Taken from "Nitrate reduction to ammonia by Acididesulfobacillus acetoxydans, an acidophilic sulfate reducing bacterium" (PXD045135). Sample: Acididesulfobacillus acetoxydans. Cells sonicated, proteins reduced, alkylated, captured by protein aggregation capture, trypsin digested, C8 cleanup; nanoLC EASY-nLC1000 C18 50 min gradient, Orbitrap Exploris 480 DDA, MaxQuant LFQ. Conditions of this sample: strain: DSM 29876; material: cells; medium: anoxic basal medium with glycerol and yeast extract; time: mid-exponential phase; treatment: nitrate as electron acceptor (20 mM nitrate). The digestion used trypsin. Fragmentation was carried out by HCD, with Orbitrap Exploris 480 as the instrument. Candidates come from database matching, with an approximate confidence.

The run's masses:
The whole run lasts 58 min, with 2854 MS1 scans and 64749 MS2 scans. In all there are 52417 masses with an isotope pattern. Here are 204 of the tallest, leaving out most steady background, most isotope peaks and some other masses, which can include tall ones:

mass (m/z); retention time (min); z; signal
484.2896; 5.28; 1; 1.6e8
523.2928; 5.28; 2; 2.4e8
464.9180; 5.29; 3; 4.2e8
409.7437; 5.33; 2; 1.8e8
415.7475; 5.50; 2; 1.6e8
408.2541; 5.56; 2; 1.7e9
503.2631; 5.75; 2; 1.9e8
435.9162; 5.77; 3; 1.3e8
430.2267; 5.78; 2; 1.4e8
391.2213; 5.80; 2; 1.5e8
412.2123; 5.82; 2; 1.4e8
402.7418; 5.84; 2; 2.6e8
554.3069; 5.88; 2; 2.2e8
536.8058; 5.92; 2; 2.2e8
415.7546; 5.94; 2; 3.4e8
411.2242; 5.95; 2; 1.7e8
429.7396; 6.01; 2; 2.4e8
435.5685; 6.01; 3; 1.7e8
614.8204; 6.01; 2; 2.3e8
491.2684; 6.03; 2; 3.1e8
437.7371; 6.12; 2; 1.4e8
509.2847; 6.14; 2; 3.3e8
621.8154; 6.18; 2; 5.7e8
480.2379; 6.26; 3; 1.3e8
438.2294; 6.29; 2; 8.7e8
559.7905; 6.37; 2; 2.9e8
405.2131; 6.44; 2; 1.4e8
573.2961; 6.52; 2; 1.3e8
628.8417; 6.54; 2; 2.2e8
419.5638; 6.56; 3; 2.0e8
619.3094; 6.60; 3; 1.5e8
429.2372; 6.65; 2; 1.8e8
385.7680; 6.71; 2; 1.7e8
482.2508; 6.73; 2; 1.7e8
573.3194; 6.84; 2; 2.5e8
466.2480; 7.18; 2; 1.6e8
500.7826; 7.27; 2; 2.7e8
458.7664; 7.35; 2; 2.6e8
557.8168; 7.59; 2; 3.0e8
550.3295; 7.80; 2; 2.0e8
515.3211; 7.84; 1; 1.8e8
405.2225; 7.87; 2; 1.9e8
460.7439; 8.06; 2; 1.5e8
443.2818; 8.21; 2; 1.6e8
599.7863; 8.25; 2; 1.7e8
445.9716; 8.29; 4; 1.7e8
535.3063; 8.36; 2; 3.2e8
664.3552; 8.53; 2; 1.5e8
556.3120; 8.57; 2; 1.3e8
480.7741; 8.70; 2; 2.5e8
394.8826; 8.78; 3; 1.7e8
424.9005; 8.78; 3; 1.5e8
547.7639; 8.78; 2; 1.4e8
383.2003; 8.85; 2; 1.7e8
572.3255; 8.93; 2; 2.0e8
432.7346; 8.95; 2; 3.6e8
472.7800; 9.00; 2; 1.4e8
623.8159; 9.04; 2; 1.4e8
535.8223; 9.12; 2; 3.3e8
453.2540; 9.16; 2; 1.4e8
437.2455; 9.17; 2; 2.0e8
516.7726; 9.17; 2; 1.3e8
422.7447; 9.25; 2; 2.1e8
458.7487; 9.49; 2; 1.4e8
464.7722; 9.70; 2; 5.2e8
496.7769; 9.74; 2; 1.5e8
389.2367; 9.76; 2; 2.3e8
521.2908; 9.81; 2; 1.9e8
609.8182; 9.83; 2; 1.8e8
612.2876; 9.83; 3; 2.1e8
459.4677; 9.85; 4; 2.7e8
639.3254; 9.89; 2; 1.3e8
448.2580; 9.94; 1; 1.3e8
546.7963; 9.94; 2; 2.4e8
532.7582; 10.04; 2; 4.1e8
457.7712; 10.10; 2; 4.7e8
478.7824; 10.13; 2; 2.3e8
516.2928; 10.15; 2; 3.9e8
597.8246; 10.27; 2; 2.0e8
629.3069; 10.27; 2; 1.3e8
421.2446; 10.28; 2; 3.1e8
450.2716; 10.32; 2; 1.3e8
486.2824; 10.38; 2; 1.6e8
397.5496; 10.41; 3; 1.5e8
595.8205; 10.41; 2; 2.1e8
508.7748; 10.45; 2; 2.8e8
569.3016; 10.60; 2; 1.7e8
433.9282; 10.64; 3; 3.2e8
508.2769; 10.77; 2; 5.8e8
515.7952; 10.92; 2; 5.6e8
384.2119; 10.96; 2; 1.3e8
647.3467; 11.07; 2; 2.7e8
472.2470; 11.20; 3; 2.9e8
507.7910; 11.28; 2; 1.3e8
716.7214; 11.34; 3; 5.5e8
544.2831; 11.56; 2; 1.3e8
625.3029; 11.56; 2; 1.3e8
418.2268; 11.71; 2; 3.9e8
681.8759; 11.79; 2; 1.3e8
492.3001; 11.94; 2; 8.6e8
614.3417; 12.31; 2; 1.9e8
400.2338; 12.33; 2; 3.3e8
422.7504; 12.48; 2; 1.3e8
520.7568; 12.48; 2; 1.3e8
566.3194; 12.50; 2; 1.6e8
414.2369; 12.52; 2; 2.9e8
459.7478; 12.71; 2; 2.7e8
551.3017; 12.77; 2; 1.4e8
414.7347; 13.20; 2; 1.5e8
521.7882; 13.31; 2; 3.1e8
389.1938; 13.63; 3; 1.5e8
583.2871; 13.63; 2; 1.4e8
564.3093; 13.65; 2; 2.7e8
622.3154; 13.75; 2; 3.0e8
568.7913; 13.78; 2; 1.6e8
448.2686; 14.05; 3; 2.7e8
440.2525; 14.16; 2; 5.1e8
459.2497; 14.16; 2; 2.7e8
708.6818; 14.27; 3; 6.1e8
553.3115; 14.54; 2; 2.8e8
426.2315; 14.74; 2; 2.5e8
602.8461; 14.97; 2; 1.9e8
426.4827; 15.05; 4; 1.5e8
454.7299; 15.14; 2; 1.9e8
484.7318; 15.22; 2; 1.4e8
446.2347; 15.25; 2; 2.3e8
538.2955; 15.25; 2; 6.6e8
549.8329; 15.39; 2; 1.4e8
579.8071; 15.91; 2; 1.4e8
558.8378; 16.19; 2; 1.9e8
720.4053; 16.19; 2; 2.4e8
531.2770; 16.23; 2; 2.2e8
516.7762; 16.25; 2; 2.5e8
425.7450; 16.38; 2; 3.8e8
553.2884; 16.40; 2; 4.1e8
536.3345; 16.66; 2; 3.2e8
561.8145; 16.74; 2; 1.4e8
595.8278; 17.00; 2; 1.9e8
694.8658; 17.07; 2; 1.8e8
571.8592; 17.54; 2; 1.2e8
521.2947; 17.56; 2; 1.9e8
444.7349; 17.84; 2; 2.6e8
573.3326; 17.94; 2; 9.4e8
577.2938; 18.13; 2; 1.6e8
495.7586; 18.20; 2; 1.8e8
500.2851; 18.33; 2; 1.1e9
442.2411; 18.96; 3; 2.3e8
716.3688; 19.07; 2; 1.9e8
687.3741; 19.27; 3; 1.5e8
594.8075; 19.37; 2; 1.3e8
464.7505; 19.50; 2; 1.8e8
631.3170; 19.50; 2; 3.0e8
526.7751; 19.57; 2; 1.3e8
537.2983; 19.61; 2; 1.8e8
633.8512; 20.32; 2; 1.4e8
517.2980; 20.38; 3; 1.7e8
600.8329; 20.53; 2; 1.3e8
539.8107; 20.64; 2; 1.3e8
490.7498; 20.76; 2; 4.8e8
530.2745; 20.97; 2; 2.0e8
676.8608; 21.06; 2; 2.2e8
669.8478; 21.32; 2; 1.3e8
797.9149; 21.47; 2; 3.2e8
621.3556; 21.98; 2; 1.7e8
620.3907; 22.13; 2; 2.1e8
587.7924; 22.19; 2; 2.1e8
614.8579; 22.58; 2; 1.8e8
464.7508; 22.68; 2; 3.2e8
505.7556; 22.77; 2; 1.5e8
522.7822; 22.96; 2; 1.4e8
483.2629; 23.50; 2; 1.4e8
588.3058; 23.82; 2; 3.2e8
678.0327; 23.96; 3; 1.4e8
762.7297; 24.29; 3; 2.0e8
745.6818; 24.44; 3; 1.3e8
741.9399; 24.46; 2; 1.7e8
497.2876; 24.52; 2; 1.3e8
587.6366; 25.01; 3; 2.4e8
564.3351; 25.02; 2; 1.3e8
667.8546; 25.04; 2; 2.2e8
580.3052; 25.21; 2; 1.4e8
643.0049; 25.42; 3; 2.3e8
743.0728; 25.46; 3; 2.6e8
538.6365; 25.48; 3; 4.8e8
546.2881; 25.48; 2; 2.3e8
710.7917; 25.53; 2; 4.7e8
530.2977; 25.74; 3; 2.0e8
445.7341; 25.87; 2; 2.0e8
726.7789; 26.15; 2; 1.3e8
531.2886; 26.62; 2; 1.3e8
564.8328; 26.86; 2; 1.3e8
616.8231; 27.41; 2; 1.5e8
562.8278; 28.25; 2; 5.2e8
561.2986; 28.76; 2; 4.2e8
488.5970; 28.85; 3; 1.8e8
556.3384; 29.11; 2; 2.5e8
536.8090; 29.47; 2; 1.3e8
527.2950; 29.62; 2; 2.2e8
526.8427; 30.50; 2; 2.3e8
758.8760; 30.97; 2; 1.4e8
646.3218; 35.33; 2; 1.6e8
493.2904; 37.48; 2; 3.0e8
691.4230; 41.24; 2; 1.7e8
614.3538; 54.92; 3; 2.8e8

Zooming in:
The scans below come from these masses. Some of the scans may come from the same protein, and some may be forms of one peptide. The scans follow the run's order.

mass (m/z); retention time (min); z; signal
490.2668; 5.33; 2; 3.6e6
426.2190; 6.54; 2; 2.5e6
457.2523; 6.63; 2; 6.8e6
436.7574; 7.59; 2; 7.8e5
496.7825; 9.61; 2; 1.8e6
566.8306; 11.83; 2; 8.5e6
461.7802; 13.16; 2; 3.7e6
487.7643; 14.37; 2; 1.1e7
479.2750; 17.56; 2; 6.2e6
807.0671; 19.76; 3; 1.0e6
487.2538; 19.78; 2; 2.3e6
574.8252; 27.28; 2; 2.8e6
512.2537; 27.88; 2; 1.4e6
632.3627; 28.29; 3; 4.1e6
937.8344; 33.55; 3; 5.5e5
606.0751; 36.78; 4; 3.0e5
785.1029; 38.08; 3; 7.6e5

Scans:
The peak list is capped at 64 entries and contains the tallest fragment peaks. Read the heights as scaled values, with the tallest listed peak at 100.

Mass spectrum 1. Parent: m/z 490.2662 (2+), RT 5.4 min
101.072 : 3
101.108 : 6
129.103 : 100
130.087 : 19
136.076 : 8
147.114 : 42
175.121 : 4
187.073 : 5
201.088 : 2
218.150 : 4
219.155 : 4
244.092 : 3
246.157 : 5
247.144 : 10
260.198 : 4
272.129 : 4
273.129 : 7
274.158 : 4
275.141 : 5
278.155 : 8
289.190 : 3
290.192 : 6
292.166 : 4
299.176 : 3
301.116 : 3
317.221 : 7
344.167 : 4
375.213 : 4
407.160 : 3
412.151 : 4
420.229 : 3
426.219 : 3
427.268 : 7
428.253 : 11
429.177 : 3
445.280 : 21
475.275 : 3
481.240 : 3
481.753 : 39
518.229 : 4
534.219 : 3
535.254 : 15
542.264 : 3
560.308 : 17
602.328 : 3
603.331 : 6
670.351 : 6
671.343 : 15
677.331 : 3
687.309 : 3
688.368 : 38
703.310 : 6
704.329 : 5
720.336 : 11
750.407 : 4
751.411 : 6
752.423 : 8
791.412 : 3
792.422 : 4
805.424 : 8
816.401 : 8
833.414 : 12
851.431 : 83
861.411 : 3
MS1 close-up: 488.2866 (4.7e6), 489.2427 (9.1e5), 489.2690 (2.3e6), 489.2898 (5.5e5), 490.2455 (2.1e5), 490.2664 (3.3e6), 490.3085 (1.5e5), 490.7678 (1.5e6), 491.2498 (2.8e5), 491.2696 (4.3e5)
Peptide: KYQDQGLK [high]
Protein: Copper-exporting P-type ATPase (DEACI_1058, A0A8S0Y287)
Peak labels: 101.072 immonium Q; 101.108 a1; 129.103 y1-H2O; 130.087 y1-NH3; 136.076 immonium Y; 147.114 y1; 244.092 internal-QD; 260.198 y2; 274.158 b2-H2O; 275.141 b2-NH3; 292.166 b2; 299.176 internal-QGL; 301.116 internal-DQG; 317.221 y3; 407.160 internal-YQD; 420.229 b3; 426.219 y7++; 427.268 y4-H2O; 428.253 y4-NH3; 429.177 internal-QDQG; 445.280 y4; 481.753 p-NH3++; 518.229 b4-NH3; 535.254 b4; 560.308 y5; 670.351 y6-H2O; 671.343 y6-NH3; 688.368 y6; 703.310 b6-NH3; 720.336 b6; 805.424 a7; 816.401 b7-NH3; 833.414 b7; 851.431 y7

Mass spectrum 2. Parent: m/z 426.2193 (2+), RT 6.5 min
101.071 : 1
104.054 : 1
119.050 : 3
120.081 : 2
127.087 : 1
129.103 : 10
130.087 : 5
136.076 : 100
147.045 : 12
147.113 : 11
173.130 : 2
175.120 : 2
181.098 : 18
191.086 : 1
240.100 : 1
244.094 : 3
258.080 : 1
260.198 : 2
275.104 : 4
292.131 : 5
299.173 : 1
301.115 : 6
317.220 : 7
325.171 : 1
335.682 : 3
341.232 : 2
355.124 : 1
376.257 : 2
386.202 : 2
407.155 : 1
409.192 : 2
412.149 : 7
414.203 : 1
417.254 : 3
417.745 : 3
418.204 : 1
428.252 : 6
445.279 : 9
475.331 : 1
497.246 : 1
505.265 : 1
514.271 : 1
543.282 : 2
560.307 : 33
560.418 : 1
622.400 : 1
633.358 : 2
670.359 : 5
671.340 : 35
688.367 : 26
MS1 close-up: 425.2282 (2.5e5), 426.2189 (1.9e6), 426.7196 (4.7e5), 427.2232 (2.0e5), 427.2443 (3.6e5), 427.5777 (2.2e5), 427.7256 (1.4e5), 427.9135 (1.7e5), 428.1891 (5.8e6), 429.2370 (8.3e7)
Against scan 1, this peptide measures about 128.09 Da lighter. The peaks in common include scan 1's y1, y2, y3, y4, y5 and y6. Moved by the same mass: that scan's b3 to 292.131 (b2 here), b4 to 407.155 (b3 here).
Peptide: YQDQGLK [high]
Protein: Copper-exporting P-type ATPase (DEACI_1058, A0A8S0Y287)
Peak labels: 101.071 immonium Q; 129.103 y1-H2O; 130.087 y1-NH3; 136.076 immonium Y; 147.113 y1; 244.094 internal-QD; 260.198 y2; 275.104 b2-NH3; 292.131 b2; 299.173 internal-QGL; 301.115 internal-DQG; 317.220 y3; 335.682 y6-H2O++; 407.155 b3; 414.203 internal-DQGL; 428.252 y4-NH3; 445.279 y4; 543.282 y5-NH3; 560.307 y5; 670.359 y6-H2O; 671.340 y6-NH3; 688.367 y6

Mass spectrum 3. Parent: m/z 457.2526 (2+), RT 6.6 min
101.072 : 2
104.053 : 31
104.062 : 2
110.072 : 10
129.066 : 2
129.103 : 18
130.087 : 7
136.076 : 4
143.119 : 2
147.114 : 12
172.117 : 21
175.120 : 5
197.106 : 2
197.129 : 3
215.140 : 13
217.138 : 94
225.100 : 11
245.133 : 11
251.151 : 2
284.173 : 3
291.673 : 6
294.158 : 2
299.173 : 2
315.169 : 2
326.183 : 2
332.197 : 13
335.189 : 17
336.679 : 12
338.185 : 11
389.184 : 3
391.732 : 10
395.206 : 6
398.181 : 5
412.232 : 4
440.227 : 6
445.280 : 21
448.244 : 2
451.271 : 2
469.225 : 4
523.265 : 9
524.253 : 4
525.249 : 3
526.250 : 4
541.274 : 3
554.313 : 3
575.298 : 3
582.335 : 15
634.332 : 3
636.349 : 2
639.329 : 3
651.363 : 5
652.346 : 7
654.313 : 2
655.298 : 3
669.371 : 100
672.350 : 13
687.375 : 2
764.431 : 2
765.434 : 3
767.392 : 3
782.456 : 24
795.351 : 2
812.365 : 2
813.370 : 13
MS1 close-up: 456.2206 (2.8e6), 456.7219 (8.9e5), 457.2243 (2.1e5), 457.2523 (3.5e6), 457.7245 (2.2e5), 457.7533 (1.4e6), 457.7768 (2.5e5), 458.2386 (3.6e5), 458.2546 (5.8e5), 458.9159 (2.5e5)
Peptide: MISHLGQK [high]
Protein: RmlC-like jelly roll fold (DEACI_1730, A0A8S0Y3Z5)
Peak labels: 101.072 immonium Q; 104.053 immonium M; 110.072 immonium H; 129.103 y1-H2O; 130.087 y1-NH3; 147.114 y1; 197.106 internal-SH-CO; 217.138 a2; 225.100 internal-SH; 245.133 b2; 251.151 internal-HL; 291.673 y5++; 299.173 internal-LGQ; 315.169 y3-NH3; 326.183 y6-H2O++; 332.197 y3; 335.189 y6++; 338.185 internal-ISH; 391.732 y7++; 395.206 internal-SHLG; 445.280 y4; 448.244 p-H2O++; 451.271 internal-ISHL; 469.225 b4; 582.335 y5; 639.329 b6; 651.363 y6-H2O; 652.346 y6-NH3; 669.371 y6; 765.434 y7-NH3; 767.392 b7; 782.456 y7

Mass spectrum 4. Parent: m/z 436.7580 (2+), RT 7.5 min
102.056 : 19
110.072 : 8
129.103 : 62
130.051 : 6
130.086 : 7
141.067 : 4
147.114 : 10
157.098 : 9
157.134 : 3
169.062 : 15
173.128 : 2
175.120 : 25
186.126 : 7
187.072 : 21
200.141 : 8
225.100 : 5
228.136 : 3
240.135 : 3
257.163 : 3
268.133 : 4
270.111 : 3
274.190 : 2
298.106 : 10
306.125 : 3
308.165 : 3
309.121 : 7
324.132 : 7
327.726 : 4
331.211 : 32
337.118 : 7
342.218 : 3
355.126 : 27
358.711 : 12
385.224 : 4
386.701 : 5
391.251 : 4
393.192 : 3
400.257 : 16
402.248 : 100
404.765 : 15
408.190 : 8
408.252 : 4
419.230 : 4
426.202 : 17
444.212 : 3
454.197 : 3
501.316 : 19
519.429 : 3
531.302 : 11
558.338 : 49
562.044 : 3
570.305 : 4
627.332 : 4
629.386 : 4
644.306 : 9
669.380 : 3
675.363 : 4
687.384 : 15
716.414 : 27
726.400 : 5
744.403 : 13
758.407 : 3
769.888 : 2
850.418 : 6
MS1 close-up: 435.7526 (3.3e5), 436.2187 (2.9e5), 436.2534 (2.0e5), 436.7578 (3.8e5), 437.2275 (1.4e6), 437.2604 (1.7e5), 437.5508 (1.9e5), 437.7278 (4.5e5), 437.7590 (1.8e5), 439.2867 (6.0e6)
Peptide: GVGKMPGVK [high]
Protein: Copper-exporting P-type ATPase (DEACI_1058, A0A8S0Y287)
Peak labels: 129.103 a2; 130.086 y1-NH3; 147.114 y1; 157.098 b2; 186.126 a3; 342.218 b4; 358.711 y7++; 400.257 y4; 408.252 y8++; 531.302 y5; 570.305 b6; 627.332 b7; 716.414 y7; 726.400 b8
Likely interfering peptide: EGEGVAGVR, charge 2, m/z 437.23; its peaks: 175.120 y1; 187.072 b2; 274.190 y2; 331.211 y3; 402.248 y4; 501.316 y5; 558.338 y6; 687.384 y7; 744.403 y8

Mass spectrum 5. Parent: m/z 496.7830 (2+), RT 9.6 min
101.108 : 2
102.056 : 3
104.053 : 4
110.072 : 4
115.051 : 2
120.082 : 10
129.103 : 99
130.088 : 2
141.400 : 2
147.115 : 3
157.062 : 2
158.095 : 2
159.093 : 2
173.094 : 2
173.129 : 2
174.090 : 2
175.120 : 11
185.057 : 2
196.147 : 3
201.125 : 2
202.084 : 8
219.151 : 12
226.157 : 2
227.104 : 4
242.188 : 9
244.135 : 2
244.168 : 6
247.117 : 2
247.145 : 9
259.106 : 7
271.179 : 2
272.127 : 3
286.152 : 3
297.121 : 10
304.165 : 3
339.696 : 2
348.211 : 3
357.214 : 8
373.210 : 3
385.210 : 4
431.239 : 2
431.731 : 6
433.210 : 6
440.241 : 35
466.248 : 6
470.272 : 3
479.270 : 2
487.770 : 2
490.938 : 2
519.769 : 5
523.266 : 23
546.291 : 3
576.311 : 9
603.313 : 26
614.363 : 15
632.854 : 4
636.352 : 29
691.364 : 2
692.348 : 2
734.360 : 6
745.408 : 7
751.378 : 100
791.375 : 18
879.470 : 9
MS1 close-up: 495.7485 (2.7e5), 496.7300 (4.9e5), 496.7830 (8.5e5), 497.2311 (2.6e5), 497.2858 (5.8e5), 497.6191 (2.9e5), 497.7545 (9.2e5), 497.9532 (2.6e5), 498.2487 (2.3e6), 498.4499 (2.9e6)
Peptide: IKDLGYGAR [high]
Protein: Copper-exporting P-type ATPase (DEACI_1058, A0A8S0Y287)
Peak labels: 101.108 immonium K; 158.095 y1-NH3; 175.120 y1; 242.188 b2; 286.152 y3-NH3; 357.214 b3; 431.239 y8-H2O++; 431.731 y8-NH3++; 440.241 y8++; 466.248 y4; 487.770 p-H2O++; 523.266 y5; 636.352 y6; 734.360 y7-NH3; 751.378 y7; 879.470 y8
Likely interfering peptide: SNGMGIEER, charge 2, m/z 496.73; its peaks: 202.084 b2; 259.106 b3; 304.165 y2; 433.210 y3; 546.291 y4; 603.313 y5; 791.375 y7

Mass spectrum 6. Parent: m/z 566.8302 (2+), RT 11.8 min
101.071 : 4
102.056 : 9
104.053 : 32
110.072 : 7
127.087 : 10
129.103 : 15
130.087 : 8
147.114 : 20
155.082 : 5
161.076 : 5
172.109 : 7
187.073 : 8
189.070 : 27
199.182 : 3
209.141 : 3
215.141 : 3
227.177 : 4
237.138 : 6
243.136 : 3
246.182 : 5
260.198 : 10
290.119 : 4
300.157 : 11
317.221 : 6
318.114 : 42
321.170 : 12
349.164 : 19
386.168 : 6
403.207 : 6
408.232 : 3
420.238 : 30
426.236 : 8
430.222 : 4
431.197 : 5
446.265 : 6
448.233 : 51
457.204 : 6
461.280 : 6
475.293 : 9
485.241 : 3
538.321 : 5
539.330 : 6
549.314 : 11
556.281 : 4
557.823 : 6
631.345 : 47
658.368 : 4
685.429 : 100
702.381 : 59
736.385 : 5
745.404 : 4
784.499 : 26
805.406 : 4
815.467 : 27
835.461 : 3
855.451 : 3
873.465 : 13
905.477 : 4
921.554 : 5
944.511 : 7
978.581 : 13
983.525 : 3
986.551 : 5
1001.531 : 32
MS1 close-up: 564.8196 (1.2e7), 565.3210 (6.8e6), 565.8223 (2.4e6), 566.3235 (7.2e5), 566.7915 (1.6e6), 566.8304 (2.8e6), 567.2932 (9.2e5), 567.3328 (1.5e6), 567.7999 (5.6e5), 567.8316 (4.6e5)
Peptide: GPGHVPLSQLK [high]
Protein: Phosphomethylpyrimidine synthase (DEACI_0774, A0A8S0WLQ3)
Peak labels: 101.071 immonium Q; 110.072 immonium H; 127.087 a2; 129.103 y1-H2O; 130.087 y1-NH3; 147.114 y1; 155.082 b2; 209.141 internal-HV-CO; 237.138 internal-HV; 260.198 y2; 321.170 a4; 349.164 b4; 420.238 a5; 426.236 internal-PLSQ; 430.222 b5-H2O; 448.233 b5; 461.280 y8++; 475.293 y4; 538.321 y10++; 557.823 p-H2O++; 658.368 b7; 685.429 y6; 745.404 b8; 784.499 y7; 855.451 b9-H2O; 873.465 b9; 921.554 y8; 978.581 y9; 986.551 b10
Likely interfering peptide: MGELAGQEAVK, charge 2, m/z 566.79; its peaks: 189.070 b2; 246.182 y2; 317.221 y3; 318.114 b3; 431.197 b4; 446.265 y4; 631.345 y6; 702.381 y7; 815.467 y8; 944.511 y9; 1001.531 y10

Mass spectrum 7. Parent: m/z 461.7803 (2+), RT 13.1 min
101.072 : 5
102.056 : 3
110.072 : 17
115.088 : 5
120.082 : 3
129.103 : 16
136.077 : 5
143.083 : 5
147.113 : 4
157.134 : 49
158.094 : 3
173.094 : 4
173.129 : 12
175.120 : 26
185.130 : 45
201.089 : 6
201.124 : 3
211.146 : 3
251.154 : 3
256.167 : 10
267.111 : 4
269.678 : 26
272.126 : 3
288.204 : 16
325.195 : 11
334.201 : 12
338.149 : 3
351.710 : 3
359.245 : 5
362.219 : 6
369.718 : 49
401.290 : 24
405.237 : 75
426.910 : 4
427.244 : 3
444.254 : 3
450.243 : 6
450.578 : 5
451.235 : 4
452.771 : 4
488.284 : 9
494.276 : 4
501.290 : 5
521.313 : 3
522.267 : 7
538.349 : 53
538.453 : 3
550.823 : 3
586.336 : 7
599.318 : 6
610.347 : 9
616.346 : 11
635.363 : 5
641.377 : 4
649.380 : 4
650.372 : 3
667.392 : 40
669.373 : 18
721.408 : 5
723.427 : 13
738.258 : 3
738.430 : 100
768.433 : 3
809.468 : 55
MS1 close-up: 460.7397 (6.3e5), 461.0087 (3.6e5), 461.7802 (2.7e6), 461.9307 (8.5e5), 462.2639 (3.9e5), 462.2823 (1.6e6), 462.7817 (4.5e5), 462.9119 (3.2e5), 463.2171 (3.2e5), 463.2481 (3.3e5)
Peptide: LAAEHLLR [high]
Protein: HTH-type transcriptional repressor PurR (DEACI_0586, A0A8S0Y318)
Peak labels: 102.056 immonium E; 110.072 immonium H; 115.088 internal-AA-CO; 143.083 internal-AA; 157.134 a2; 158.094 y1-NH3; 173.094 internal-AE-CO; 175.120 y1; 185.130 b2; 201.089 internal-AE; 251.154 internal-HL; 256.167 b3; 267.111 internal-EH; 269.678 y4++; 272.126 internal-AAE; 288.204 y2; 325.195 y5-H2O++; 334.201 y5++; 338.149 internal-AEH; 369.718 y6++; 401.290 y3; 405.237 y7++; 451.235 internal-AEHL; 452.771 p-H2O++; 494.276 a5; 522.267 b5; 538.349 y4; 649.380 y5-H2O; 667.392 y5; 721.408 y6-NH3; 738.430 y6; 809.468 y7

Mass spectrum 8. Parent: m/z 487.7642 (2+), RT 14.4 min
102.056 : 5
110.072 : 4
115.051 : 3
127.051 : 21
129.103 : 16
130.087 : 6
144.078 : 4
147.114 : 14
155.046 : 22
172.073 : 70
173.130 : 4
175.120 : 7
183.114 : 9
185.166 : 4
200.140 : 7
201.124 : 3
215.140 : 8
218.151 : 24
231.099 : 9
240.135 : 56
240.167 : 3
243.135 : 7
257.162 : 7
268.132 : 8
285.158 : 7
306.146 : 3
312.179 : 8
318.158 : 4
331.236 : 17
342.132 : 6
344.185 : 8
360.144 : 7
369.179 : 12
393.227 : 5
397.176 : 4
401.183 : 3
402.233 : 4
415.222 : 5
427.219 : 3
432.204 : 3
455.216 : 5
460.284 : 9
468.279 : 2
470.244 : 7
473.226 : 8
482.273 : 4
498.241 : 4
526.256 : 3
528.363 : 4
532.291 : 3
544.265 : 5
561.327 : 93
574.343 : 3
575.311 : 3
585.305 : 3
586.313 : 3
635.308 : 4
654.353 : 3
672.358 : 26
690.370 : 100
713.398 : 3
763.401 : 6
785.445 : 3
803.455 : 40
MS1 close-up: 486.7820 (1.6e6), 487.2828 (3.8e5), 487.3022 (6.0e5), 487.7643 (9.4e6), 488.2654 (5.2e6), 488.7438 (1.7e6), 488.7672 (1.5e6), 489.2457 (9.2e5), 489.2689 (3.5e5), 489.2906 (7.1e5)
Peptide: GNIETELAK [high]
Protein: Phosphomethylpyrimidine synthase (DEACI_0774, A0A8S0WLQ3)
Peak labels: 102.056 immonium E; 129.103 y1-H2O; 130.087 y1-NH3; 144.078 a2; 147.114 y1; 155.046 b2-NH3; 172.073 b2; 200.140 y2-H2O; 201.124 y2-NH3; 215.140 internal-IE-CO; 218.151 y2; 231.099 internal-ET; 243.135 internal-IE; 257.162 a3; 268.132 b3-NH3; 285.158 b3; 331.236 y3; 342.132 internal-ETE-H2O; 344.185 internal-IET; 360.144 internal-ETE; 393.227 y7-H2O++; 397.176 b4-NH3; 402.233 y7++; 415.222 internal-TELA; 473.226 internal-IETE; 561.327 y5; 672.358 y6-H2O; 690.370 y6; 785.445 y7-H2O; 803.455 y7

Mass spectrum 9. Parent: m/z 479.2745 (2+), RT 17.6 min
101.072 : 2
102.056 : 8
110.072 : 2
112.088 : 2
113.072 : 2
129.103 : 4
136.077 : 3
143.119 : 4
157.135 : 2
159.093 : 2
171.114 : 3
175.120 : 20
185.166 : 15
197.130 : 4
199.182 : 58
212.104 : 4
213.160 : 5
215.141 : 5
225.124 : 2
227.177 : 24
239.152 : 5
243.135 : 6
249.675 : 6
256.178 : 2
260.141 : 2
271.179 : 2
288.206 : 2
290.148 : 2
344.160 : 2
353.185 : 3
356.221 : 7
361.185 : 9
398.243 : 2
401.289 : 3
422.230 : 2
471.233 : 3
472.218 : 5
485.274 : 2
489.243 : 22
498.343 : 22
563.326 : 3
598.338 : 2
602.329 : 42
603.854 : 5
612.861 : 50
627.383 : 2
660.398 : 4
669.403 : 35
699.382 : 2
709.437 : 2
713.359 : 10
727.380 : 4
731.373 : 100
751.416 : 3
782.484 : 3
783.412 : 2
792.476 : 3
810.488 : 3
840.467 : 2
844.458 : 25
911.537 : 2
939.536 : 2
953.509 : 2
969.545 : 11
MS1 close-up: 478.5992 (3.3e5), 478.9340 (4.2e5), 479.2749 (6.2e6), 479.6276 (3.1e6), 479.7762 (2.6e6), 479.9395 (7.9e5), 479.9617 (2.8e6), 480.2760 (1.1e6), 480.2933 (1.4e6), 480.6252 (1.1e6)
Peptide: LLELQADR [high]
Protein: Copper-exporting P-type ATPase (DEACI_1058, A0A8S0Y287)
Peak labels: 101.072 immonium Q; 102.056 immonium E; 112.088 immonium R-NH3; 175.120 y1; 199.182 a2; 215.141 internal-LE-CO; 225.124 internal-LE-H2O; 227.177 b2; 243.135 internal-LE; 290.148 y2; 344.160 y3-NH3; 356.221 b3; 361.185 y3; 471.233 y4-H2O; 472.218 y4-NH3; 489.243 y4; 602.329 y5; 713.359 y6-H2O; 731.373 y6; 844.458 y7
Likely interfering peptide: VLVRPSGTEPLIR, charge 3, m/z 479.63; its peaks: 213.160 b2; 288.206 y2; 401.289 y3; 498.343 y4; 627.383 y5; 709.437 b7; 810.488 b8; 939.536 b9; 969.545 y9

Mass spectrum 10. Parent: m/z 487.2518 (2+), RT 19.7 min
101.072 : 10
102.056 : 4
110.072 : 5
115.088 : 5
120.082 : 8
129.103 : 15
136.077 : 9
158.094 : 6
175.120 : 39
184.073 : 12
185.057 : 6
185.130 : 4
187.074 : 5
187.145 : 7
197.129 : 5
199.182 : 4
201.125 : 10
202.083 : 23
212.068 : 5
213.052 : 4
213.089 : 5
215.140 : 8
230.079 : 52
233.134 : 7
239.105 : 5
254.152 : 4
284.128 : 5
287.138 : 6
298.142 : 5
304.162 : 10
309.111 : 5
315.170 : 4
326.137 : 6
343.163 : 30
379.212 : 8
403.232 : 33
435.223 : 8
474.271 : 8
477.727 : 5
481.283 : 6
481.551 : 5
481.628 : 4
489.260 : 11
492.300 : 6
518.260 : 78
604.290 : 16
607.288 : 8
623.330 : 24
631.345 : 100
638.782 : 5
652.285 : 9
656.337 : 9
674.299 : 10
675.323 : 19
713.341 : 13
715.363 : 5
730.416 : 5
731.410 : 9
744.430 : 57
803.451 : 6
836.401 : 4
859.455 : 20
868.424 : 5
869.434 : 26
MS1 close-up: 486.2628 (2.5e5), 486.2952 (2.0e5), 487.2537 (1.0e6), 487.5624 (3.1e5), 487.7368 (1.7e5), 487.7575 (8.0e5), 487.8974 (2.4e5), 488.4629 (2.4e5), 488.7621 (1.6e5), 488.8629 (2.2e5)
Peptide: NDLLDVER [high]
Protein: Copper-exporting P-type ATPase (DEACI_1058, A0A8S0Y287)
Peak labels: 102.056 immonium E; 158.094 y1-NH3; 175.120 y1; 202.083 a2; 212.068 b2-H2O; 213.052 b2-NH3; 230.079 b2; 287.138 y2-NH3; 304.162 y2; 315.170 a3; 326.137 b3-NH3; 343.163 b3; 403.232 y3; 518.260 y4; 631.345 y5; 744.430 y6; 859.455 y7

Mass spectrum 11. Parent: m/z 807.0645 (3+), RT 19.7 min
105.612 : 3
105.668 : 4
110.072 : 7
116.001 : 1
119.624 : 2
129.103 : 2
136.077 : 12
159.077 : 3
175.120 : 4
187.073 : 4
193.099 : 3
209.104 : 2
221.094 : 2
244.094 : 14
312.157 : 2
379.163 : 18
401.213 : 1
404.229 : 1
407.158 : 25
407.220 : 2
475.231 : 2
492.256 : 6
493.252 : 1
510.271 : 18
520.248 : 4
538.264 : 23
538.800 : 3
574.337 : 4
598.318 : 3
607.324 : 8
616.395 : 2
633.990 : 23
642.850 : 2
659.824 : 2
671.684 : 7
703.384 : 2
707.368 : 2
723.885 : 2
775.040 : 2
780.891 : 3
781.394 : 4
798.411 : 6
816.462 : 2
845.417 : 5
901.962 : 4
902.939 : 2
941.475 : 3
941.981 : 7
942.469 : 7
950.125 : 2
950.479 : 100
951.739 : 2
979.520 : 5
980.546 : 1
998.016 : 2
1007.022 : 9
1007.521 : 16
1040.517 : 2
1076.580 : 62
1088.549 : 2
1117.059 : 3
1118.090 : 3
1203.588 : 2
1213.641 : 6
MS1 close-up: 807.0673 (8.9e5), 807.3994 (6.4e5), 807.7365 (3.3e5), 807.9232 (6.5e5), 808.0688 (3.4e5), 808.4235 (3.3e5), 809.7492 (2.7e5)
Peptide: DAGYIPLENKEEAEEDRTAIR [high]
Protein: Copper-exporting P-type ATPase (DEACI_1058, A0A8S0Y287)
Peak labels: 136.077 immonium Y; 159.077 a2; 175.120 y1; 187.073 b2; 193.099 internal-GY-CO; 221.094 internal-GY; 244.094 b3; 379.163 a4; 407.158 b4; 520.248 b5; 616.395 y5; 659.824 y11++; 780.891 y13++; 781.394 y13++ iso1; 845.417 y14++; 901.962 y15++; 941.475 y16-H2O++; 941.981 y16-NH3++; 950.479 y16++; 998.016 y17-H2O++; 1007.022 y17++; 1007.521 y17++ iso1; 1088.549 y18++; 1117.059 y19++
Likely interfering peptide: LSEAHPYLEGIGTAR, charge 2, m/z 807.42; its peaks: 404.229 y4; 538.264 b5; 574.337 y6; 703.384 y7; 816.462 y8; 1040.517 b9; 1076.580 y10; 1213.641 y11

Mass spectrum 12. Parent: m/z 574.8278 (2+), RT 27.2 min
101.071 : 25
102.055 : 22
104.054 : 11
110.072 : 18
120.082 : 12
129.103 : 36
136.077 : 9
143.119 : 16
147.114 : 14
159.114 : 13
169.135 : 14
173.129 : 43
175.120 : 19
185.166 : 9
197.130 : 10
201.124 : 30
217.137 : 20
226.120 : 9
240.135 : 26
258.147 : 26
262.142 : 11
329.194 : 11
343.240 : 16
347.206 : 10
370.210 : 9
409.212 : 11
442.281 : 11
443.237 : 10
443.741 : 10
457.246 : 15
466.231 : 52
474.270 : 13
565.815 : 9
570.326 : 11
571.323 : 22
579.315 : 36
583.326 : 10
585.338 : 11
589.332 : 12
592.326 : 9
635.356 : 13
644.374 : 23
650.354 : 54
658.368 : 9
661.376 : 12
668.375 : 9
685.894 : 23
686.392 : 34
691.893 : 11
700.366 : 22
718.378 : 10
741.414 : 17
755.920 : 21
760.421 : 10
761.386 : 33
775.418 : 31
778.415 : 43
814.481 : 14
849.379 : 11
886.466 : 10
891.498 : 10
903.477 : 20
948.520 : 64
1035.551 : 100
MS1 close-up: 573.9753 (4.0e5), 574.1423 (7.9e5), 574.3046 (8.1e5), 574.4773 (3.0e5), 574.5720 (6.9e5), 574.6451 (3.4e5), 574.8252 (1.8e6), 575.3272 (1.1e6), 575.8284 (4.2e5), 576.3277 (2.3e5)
Peptide: ISGLQAIGFDK [fairly high]
Protein: Copper-exporting P-type ATPase (DEACI_1058, A0A8S0Y287)
Peak labels: 101.071 immonium Q; 120.082 immonium F; 129.103 y1-H2O; 147.114 y1; 173.129 a2; 201.124 b2; 240.135 b3-H2O; 258.147 b3; 262.142 y2; 370.210 internal-GLQA; 409.212 y3; 466.231 y4; 565.815 p-H2O++; 570.326 b6; 579.315 y5; 650.354 y6; 761.386 y7-NH3; 778.415 y7; 891.498 y8; 948.520 y9; 1035.551 y10

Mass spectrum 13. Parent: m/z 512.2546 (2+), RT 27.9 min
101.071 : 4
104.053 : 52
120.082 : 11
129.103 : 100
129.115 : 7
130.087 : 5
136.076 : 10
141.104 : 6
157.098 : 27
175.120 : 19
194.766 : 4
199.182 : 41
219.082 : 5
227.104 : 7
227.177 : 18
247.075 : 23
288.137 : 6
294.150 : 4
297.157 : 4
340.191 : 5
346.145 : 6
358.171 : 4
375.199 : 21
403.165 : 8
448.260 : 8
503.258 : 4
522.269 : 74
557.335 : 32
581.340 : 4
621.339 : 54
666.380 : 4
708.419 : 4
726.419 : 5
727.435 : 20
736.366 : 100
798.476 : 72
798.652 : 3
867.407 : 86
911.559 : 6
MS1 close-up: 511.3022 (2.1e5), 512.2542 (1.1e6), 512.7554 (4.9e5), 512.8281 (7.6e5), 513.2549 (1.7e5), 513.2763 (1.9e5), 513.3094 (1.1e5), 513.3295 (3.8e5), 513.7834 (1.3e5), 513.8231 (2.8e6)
Peptide: GVMDVFAER [high]
Protein: HTH-type transcriptional repressor PurR (DEACI_0586, A0A8S0Y318)
Peak labels: 104.053 immonium M; 120.082 immonium F; 129.103 a2; 129.115 immonium R; 157.098 b2; 175.120 y1; 219.082 internal-MD-CO; 247.075 internal-MD; 288.137 b3; 346.145 internal-VMD; 358.171 y3-NH3; 375.199 y3; 403.165 b4; 522.269 y4; 621.339 y5; 736.366 y6; 867.407 y7

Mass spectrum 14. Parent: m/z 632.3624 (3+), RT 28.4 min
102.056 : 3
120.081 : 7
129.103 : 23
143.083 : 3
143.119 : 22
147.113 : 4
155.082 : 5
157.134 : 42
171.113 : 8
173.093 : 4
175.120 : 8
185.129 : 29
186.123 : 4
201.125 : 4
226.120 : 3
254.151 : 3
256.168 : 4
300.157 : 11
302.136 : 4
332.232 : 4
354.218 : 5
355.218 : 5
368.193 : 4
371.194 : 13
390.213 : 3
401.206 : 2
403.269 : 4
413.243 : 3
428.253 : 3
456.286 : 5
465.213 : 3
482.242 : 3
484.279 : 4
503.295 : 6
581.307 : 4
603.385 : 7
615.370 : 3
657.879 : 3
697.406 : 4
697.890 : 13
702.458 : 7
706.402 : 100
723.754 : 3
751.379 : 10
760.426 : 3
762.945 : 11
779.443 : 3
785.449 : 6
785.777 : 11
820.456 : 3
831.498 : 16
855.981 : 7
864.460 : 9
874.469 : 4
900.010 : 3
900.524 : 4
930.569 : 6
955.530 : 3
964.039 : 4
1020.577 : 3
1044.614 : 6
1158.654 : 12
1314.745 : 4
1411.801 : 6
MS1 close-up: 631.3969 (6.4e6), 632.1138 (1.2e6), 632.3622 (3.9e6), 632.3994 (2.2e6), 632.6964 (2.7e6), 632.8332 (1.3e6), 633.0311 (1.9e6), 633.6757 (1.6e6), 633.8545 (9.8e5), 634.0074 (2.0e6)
Peptide: ALADLPGVNNVEVSLAGKK [high]
Protein: Copper-exporting P-type ATPase (DEACI_1058, A0A8S0Y287)
Peak labels: 102.056 immonium E; 129.103 y1-H2O; 147.113 y1; 155.082 internal-PG; 157.134 a2; 185.129 b2; 186.123 internal-GK; 201.125 internal-SL; 254.151 internal-PGV; 256.168 b3; 300.157 internal-LAD; 332.232 y3; 368.193 internal-PGVN; 371.194 b4; 403.269 y4; 413.243 internal-LADL; 456.286 a5; 482.242 internal-PGVNN; 484.279 b5; 581.307 internal-PGVNNV; 603.385 y6; 657.879 y13++; 697.406 y14-H2O++; 697.890 y14-NH3++; 702.458 y7; 706.402 y14++; 762.945 y15++; 820.456 y16++; 831.498 y8; 855.981 y17++; 930.569 y9; 1044.614 y10; 1158.654 y11; 1314.745 y13; 1411.801 y14
Likely interfering peptide: TAEVLGFDVSAR, charge 2, m/z 632.83; its peaks: 173.093 b2; 175.120 y1; 302.136 b3; 401.206 b4; 751.379 y7; 864.460 y8

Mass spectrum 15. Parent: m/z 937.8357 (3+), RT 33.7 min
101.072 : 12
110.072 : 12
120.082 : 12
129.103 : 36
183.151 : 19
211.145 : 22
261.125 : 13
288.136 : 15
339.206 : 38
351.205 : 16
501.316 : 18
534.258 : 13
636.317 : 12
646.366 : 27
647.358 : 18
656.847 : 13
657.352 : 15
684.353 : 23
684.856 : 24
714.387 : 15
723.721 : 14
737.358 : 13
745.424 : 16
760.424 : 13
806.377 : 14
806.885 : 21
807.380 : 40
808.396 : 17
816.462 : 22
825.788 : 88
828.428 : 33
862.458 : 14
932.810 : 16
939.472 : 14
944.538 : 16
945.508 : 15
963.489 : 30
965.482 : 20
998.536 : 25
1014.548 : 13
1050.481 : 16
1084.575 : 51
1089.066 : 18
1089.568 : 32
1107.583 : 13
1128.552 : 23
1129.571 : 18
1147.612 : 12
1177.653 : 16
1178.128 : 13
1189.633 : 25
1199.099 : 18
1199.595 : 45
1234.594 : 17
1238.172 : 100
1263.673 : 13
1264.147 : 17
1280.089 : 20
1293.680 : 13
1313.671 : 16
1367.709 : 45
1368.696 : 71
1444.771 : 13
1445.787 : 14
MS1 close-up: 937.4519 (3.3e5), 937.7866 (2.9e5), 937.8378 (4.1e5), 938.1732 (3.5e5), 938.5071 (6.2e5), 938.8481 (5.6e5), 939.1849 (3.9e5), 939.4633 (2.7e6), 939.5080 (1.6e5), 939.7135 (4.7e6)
Peptide: KESLTATMTPLGTLPYYQAVAQTAQK [low]
Protein: Phosphomethylpyrimidine synthase (DEACI_0774, A0A8S0WLQ3), if the peptide is right
Peak labels: 101.072 immonium Q; 129.103 y1-H2O; 657.352 b13-H2O++; 684.353 y12++; 684.856 y12++ iso1; 714.387 b14-NH3++; 745.424 y7; 816.462 y8; 963.489 b9; 1089.568 y10-H2O; 1107.583 y10; 1313.671 b13-H2O; 1367.709 y12; 1444.771 b14; 1445.787 b14 iso1

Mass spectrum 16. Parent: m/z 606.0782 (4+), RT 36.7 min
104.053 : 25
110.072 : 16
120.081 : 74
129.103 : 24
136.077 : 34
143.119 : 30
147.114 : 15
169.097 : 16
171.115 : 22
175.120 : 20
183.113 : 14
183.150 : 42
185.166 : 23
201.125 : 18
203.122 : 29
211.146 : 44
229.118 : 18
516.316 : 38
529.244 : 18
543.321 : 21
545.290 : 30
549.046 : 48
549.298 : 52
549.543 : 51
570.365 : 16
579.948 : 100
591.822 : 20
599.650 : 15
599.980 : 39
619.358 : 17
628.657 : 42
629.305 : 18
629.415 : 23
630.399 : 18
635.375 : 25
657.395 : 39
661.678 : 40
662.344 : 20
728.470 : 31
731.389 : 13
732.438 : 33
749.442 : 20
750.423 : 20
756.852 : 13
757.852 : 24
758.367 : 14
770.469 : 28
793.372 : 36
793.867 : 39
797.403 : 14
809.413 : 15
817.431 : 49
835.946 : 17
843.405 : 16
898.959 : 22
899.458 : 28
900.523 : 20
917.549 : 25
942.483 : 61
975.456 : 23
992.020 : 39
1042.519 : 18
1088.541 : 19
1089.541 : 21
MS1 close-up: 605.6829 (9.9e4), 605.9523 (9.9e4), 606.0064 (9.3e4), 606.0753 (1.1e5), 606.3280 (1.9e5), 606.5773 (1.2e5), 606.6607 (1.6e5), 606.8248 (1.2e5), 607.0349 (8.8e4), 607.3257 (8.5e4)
Peptide: LDPLVSYGGSHLIGWMLHNRR [fairly high]
Protein: Phosphomethylpyrimidine synthase (DEACI_0774, A0A8S0WLQ3)
Peak labels: 104.053 immonium M; 110.072 immonium H; 136.077 immonium Y; 175.120 y1; 201.125 a2; 229.118 b2; 545.290 y14+++; 549.046 y19++++; 549.298 y19++++ iso1; 549.543 y19++++ iso2; 591.822 y9++; 599.650 y15+++; 628.657 y16+++; 661.678 y17+++; 809.413 y6-NH3; 817.431 y14++; 898.959 y15++; 899.458 y15++ iso1; 942.483 y16++; 992.020 y17++
Likely interfering peptide: IHLGPTLPAFLSPNVLK, charge 3, m/z 606.37; its peaks: 147.114 y1; 570.365 y5; 619.358 b6; 657.395 y6; 917.549 y8

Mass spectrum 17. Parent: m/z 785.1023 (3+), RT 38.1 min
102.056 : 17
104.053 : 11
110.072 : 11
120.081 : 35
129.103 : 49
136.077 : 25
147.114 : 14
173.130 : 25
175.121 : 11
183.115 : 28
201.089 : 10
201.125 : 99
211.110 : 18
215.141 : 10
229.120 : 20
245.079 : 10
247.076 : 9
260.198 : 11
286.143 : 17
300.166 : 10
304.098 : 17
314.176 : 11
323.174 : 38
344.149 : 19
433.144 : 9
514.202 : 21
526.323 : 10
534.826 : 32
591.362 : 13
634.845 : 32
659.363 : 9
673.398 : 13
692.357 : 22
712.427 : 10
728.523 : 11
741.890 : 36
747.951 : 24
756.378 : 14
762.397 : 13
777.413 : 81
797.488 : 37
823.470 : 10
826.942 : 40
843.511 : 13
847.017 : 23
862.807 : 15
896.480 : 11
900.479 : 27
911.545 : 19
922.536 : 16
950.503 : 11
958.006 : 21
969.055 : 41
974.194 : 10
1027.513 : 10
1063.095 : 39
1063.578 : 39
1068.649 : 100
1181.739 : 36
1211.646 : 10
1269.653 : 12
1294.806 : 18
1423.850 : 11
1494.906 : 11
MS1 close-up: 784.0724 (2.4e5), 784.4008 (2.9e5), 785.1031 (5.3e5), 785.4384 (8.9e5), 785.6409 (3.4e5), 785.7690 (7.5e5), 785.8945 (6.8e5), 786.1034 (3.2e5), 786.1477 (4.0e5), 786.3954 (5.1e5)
Peptide: EVGMDEVVAEILPQDKIQIVK [high]
Protein: Copper-exporting P-type ATPase (DEACI_1058, A0A8S0Y287)
Peak labels: 102.056 a1; 104.053 immonium M; 129.103 y1-H2O; 147.114 y1; 201.089 internal-AE; 201.125 a2; 211.110 b2-H2O; 229.120 b2; 245.079 internal-DE; 247.076 internal-MD; 286.143 b3; 304.098 internal-GMD; 344.149 internal-DEV; 433.144 internal-GMDE; 514.202 b5-H2O; 526.323 y9-NH3++; 534.826 y9++; 591.362 y10++; 712.427 y12++; 747.951 y13++; 797.488 y14++; 847.017 y15++; 911.545 y16++; 969.055 y17++; 1063.095 y19++; 1068.649 y9; 1181.739 y10; 1294.806 y11; 1423.850 y12; 1494.906 y13

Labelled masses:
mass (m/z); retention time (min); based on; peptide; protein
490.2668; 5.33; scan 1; KYQDQGLK; Copper-exporting P-type ATPase (A0A8S0Y287)
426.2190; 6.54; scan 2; YQDQGLK; Copper-exporting P-type ATPase (A0A8S0Y287)
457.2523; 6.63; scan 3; MISHLGQK; RmlC-like jelly roll fold (A0A8S0Y3Z5)
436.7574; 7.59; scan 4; GVGKMPGVK; Copper-exporting P-type ATPase (A0A8S0Y287)
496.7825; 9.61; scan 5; IKDLGYGAR; Copper-exporting P-type ATPase (A0A8S0Y287)
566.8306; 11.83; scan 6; GPGHVPLSQLK; Phosphomethylpyrimidine synthase (A0A8S0WLQ3)
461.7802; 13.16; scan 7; LAAEHLLR; HTH-type transcriptional repressor PurR (A0A8S0Y318)
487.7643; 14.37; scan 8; GNIETELAK; Phosphomethylpyrimidine synthase (A0A8S0WLQ3)
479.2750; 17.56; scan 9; LLELQADR; Copper-exporting P-type ATPase (A0A8S0Y287)
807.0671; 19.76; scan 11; DAGYIPLENKEEAEEDRTAIR; Copper-exporting P-type ATPase (A0A8S0Y287)
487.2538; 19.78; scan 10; NDLLDVER; Copper-exporting P-type ATPase (A0A8S0Y287)
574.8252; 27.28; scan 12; ISGLQAIGFDK; Copper-exporting P-type ATPase (A0A8S0Y287)
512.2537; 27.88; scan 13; GVMDVFAER; HTH-type transcriptional repressor PurR (A0A8S0Y318)
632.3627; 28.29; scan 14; ALADLPGVNNVEVSLAGKK; Copper-exporting P-type ATPase (A0A8S0Y287)
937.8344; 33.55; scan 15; KESLTATMTPLGTLPYYQAVAQTAQK (uncertain); Phosphomethylpyrimidine synthase (A0A8S0WLQ3), if the peptide is right
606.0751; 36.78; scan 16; LDPLVSYGGSHLIGWMLHNRR; Phosphomethylpyrimidine synthase (A0A8S0WLQ3)
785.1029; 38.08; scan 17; EVGMDEVVAEILPQDKIQIVK; Copper-exporting P-type ATPase (A0A8S0Y287)

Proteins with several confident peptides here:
- Scans 1, 2, 4, 5, 9, 10, 11, 12, 14 and 17: 10 peptides of Copper-exporting P-type ATPase (DEACI_1058, A0A8S0Y287). These scans cover residues 36-54, 191-199, 228-236, 303-323, 447-454, 643-653, 817-845 and 886-893 of its 967 residues.
- Scans 6, 8 and 16: 3 peptides of Phosphomethylpyrimidine synthase (DEACI_0774, A0A8S0WLQ3). These scans cover residues 74-82, 180-200 and 266-276 of its 432 residues. Scan 15 may belong here too.
- Scans 7 and 13: 2 peptides of HTH-type transcriptional repressor PurR (DEACI_0586, A0A8S0Y318). These scans cover residues 173-180 and 204-212 of its 349 residues.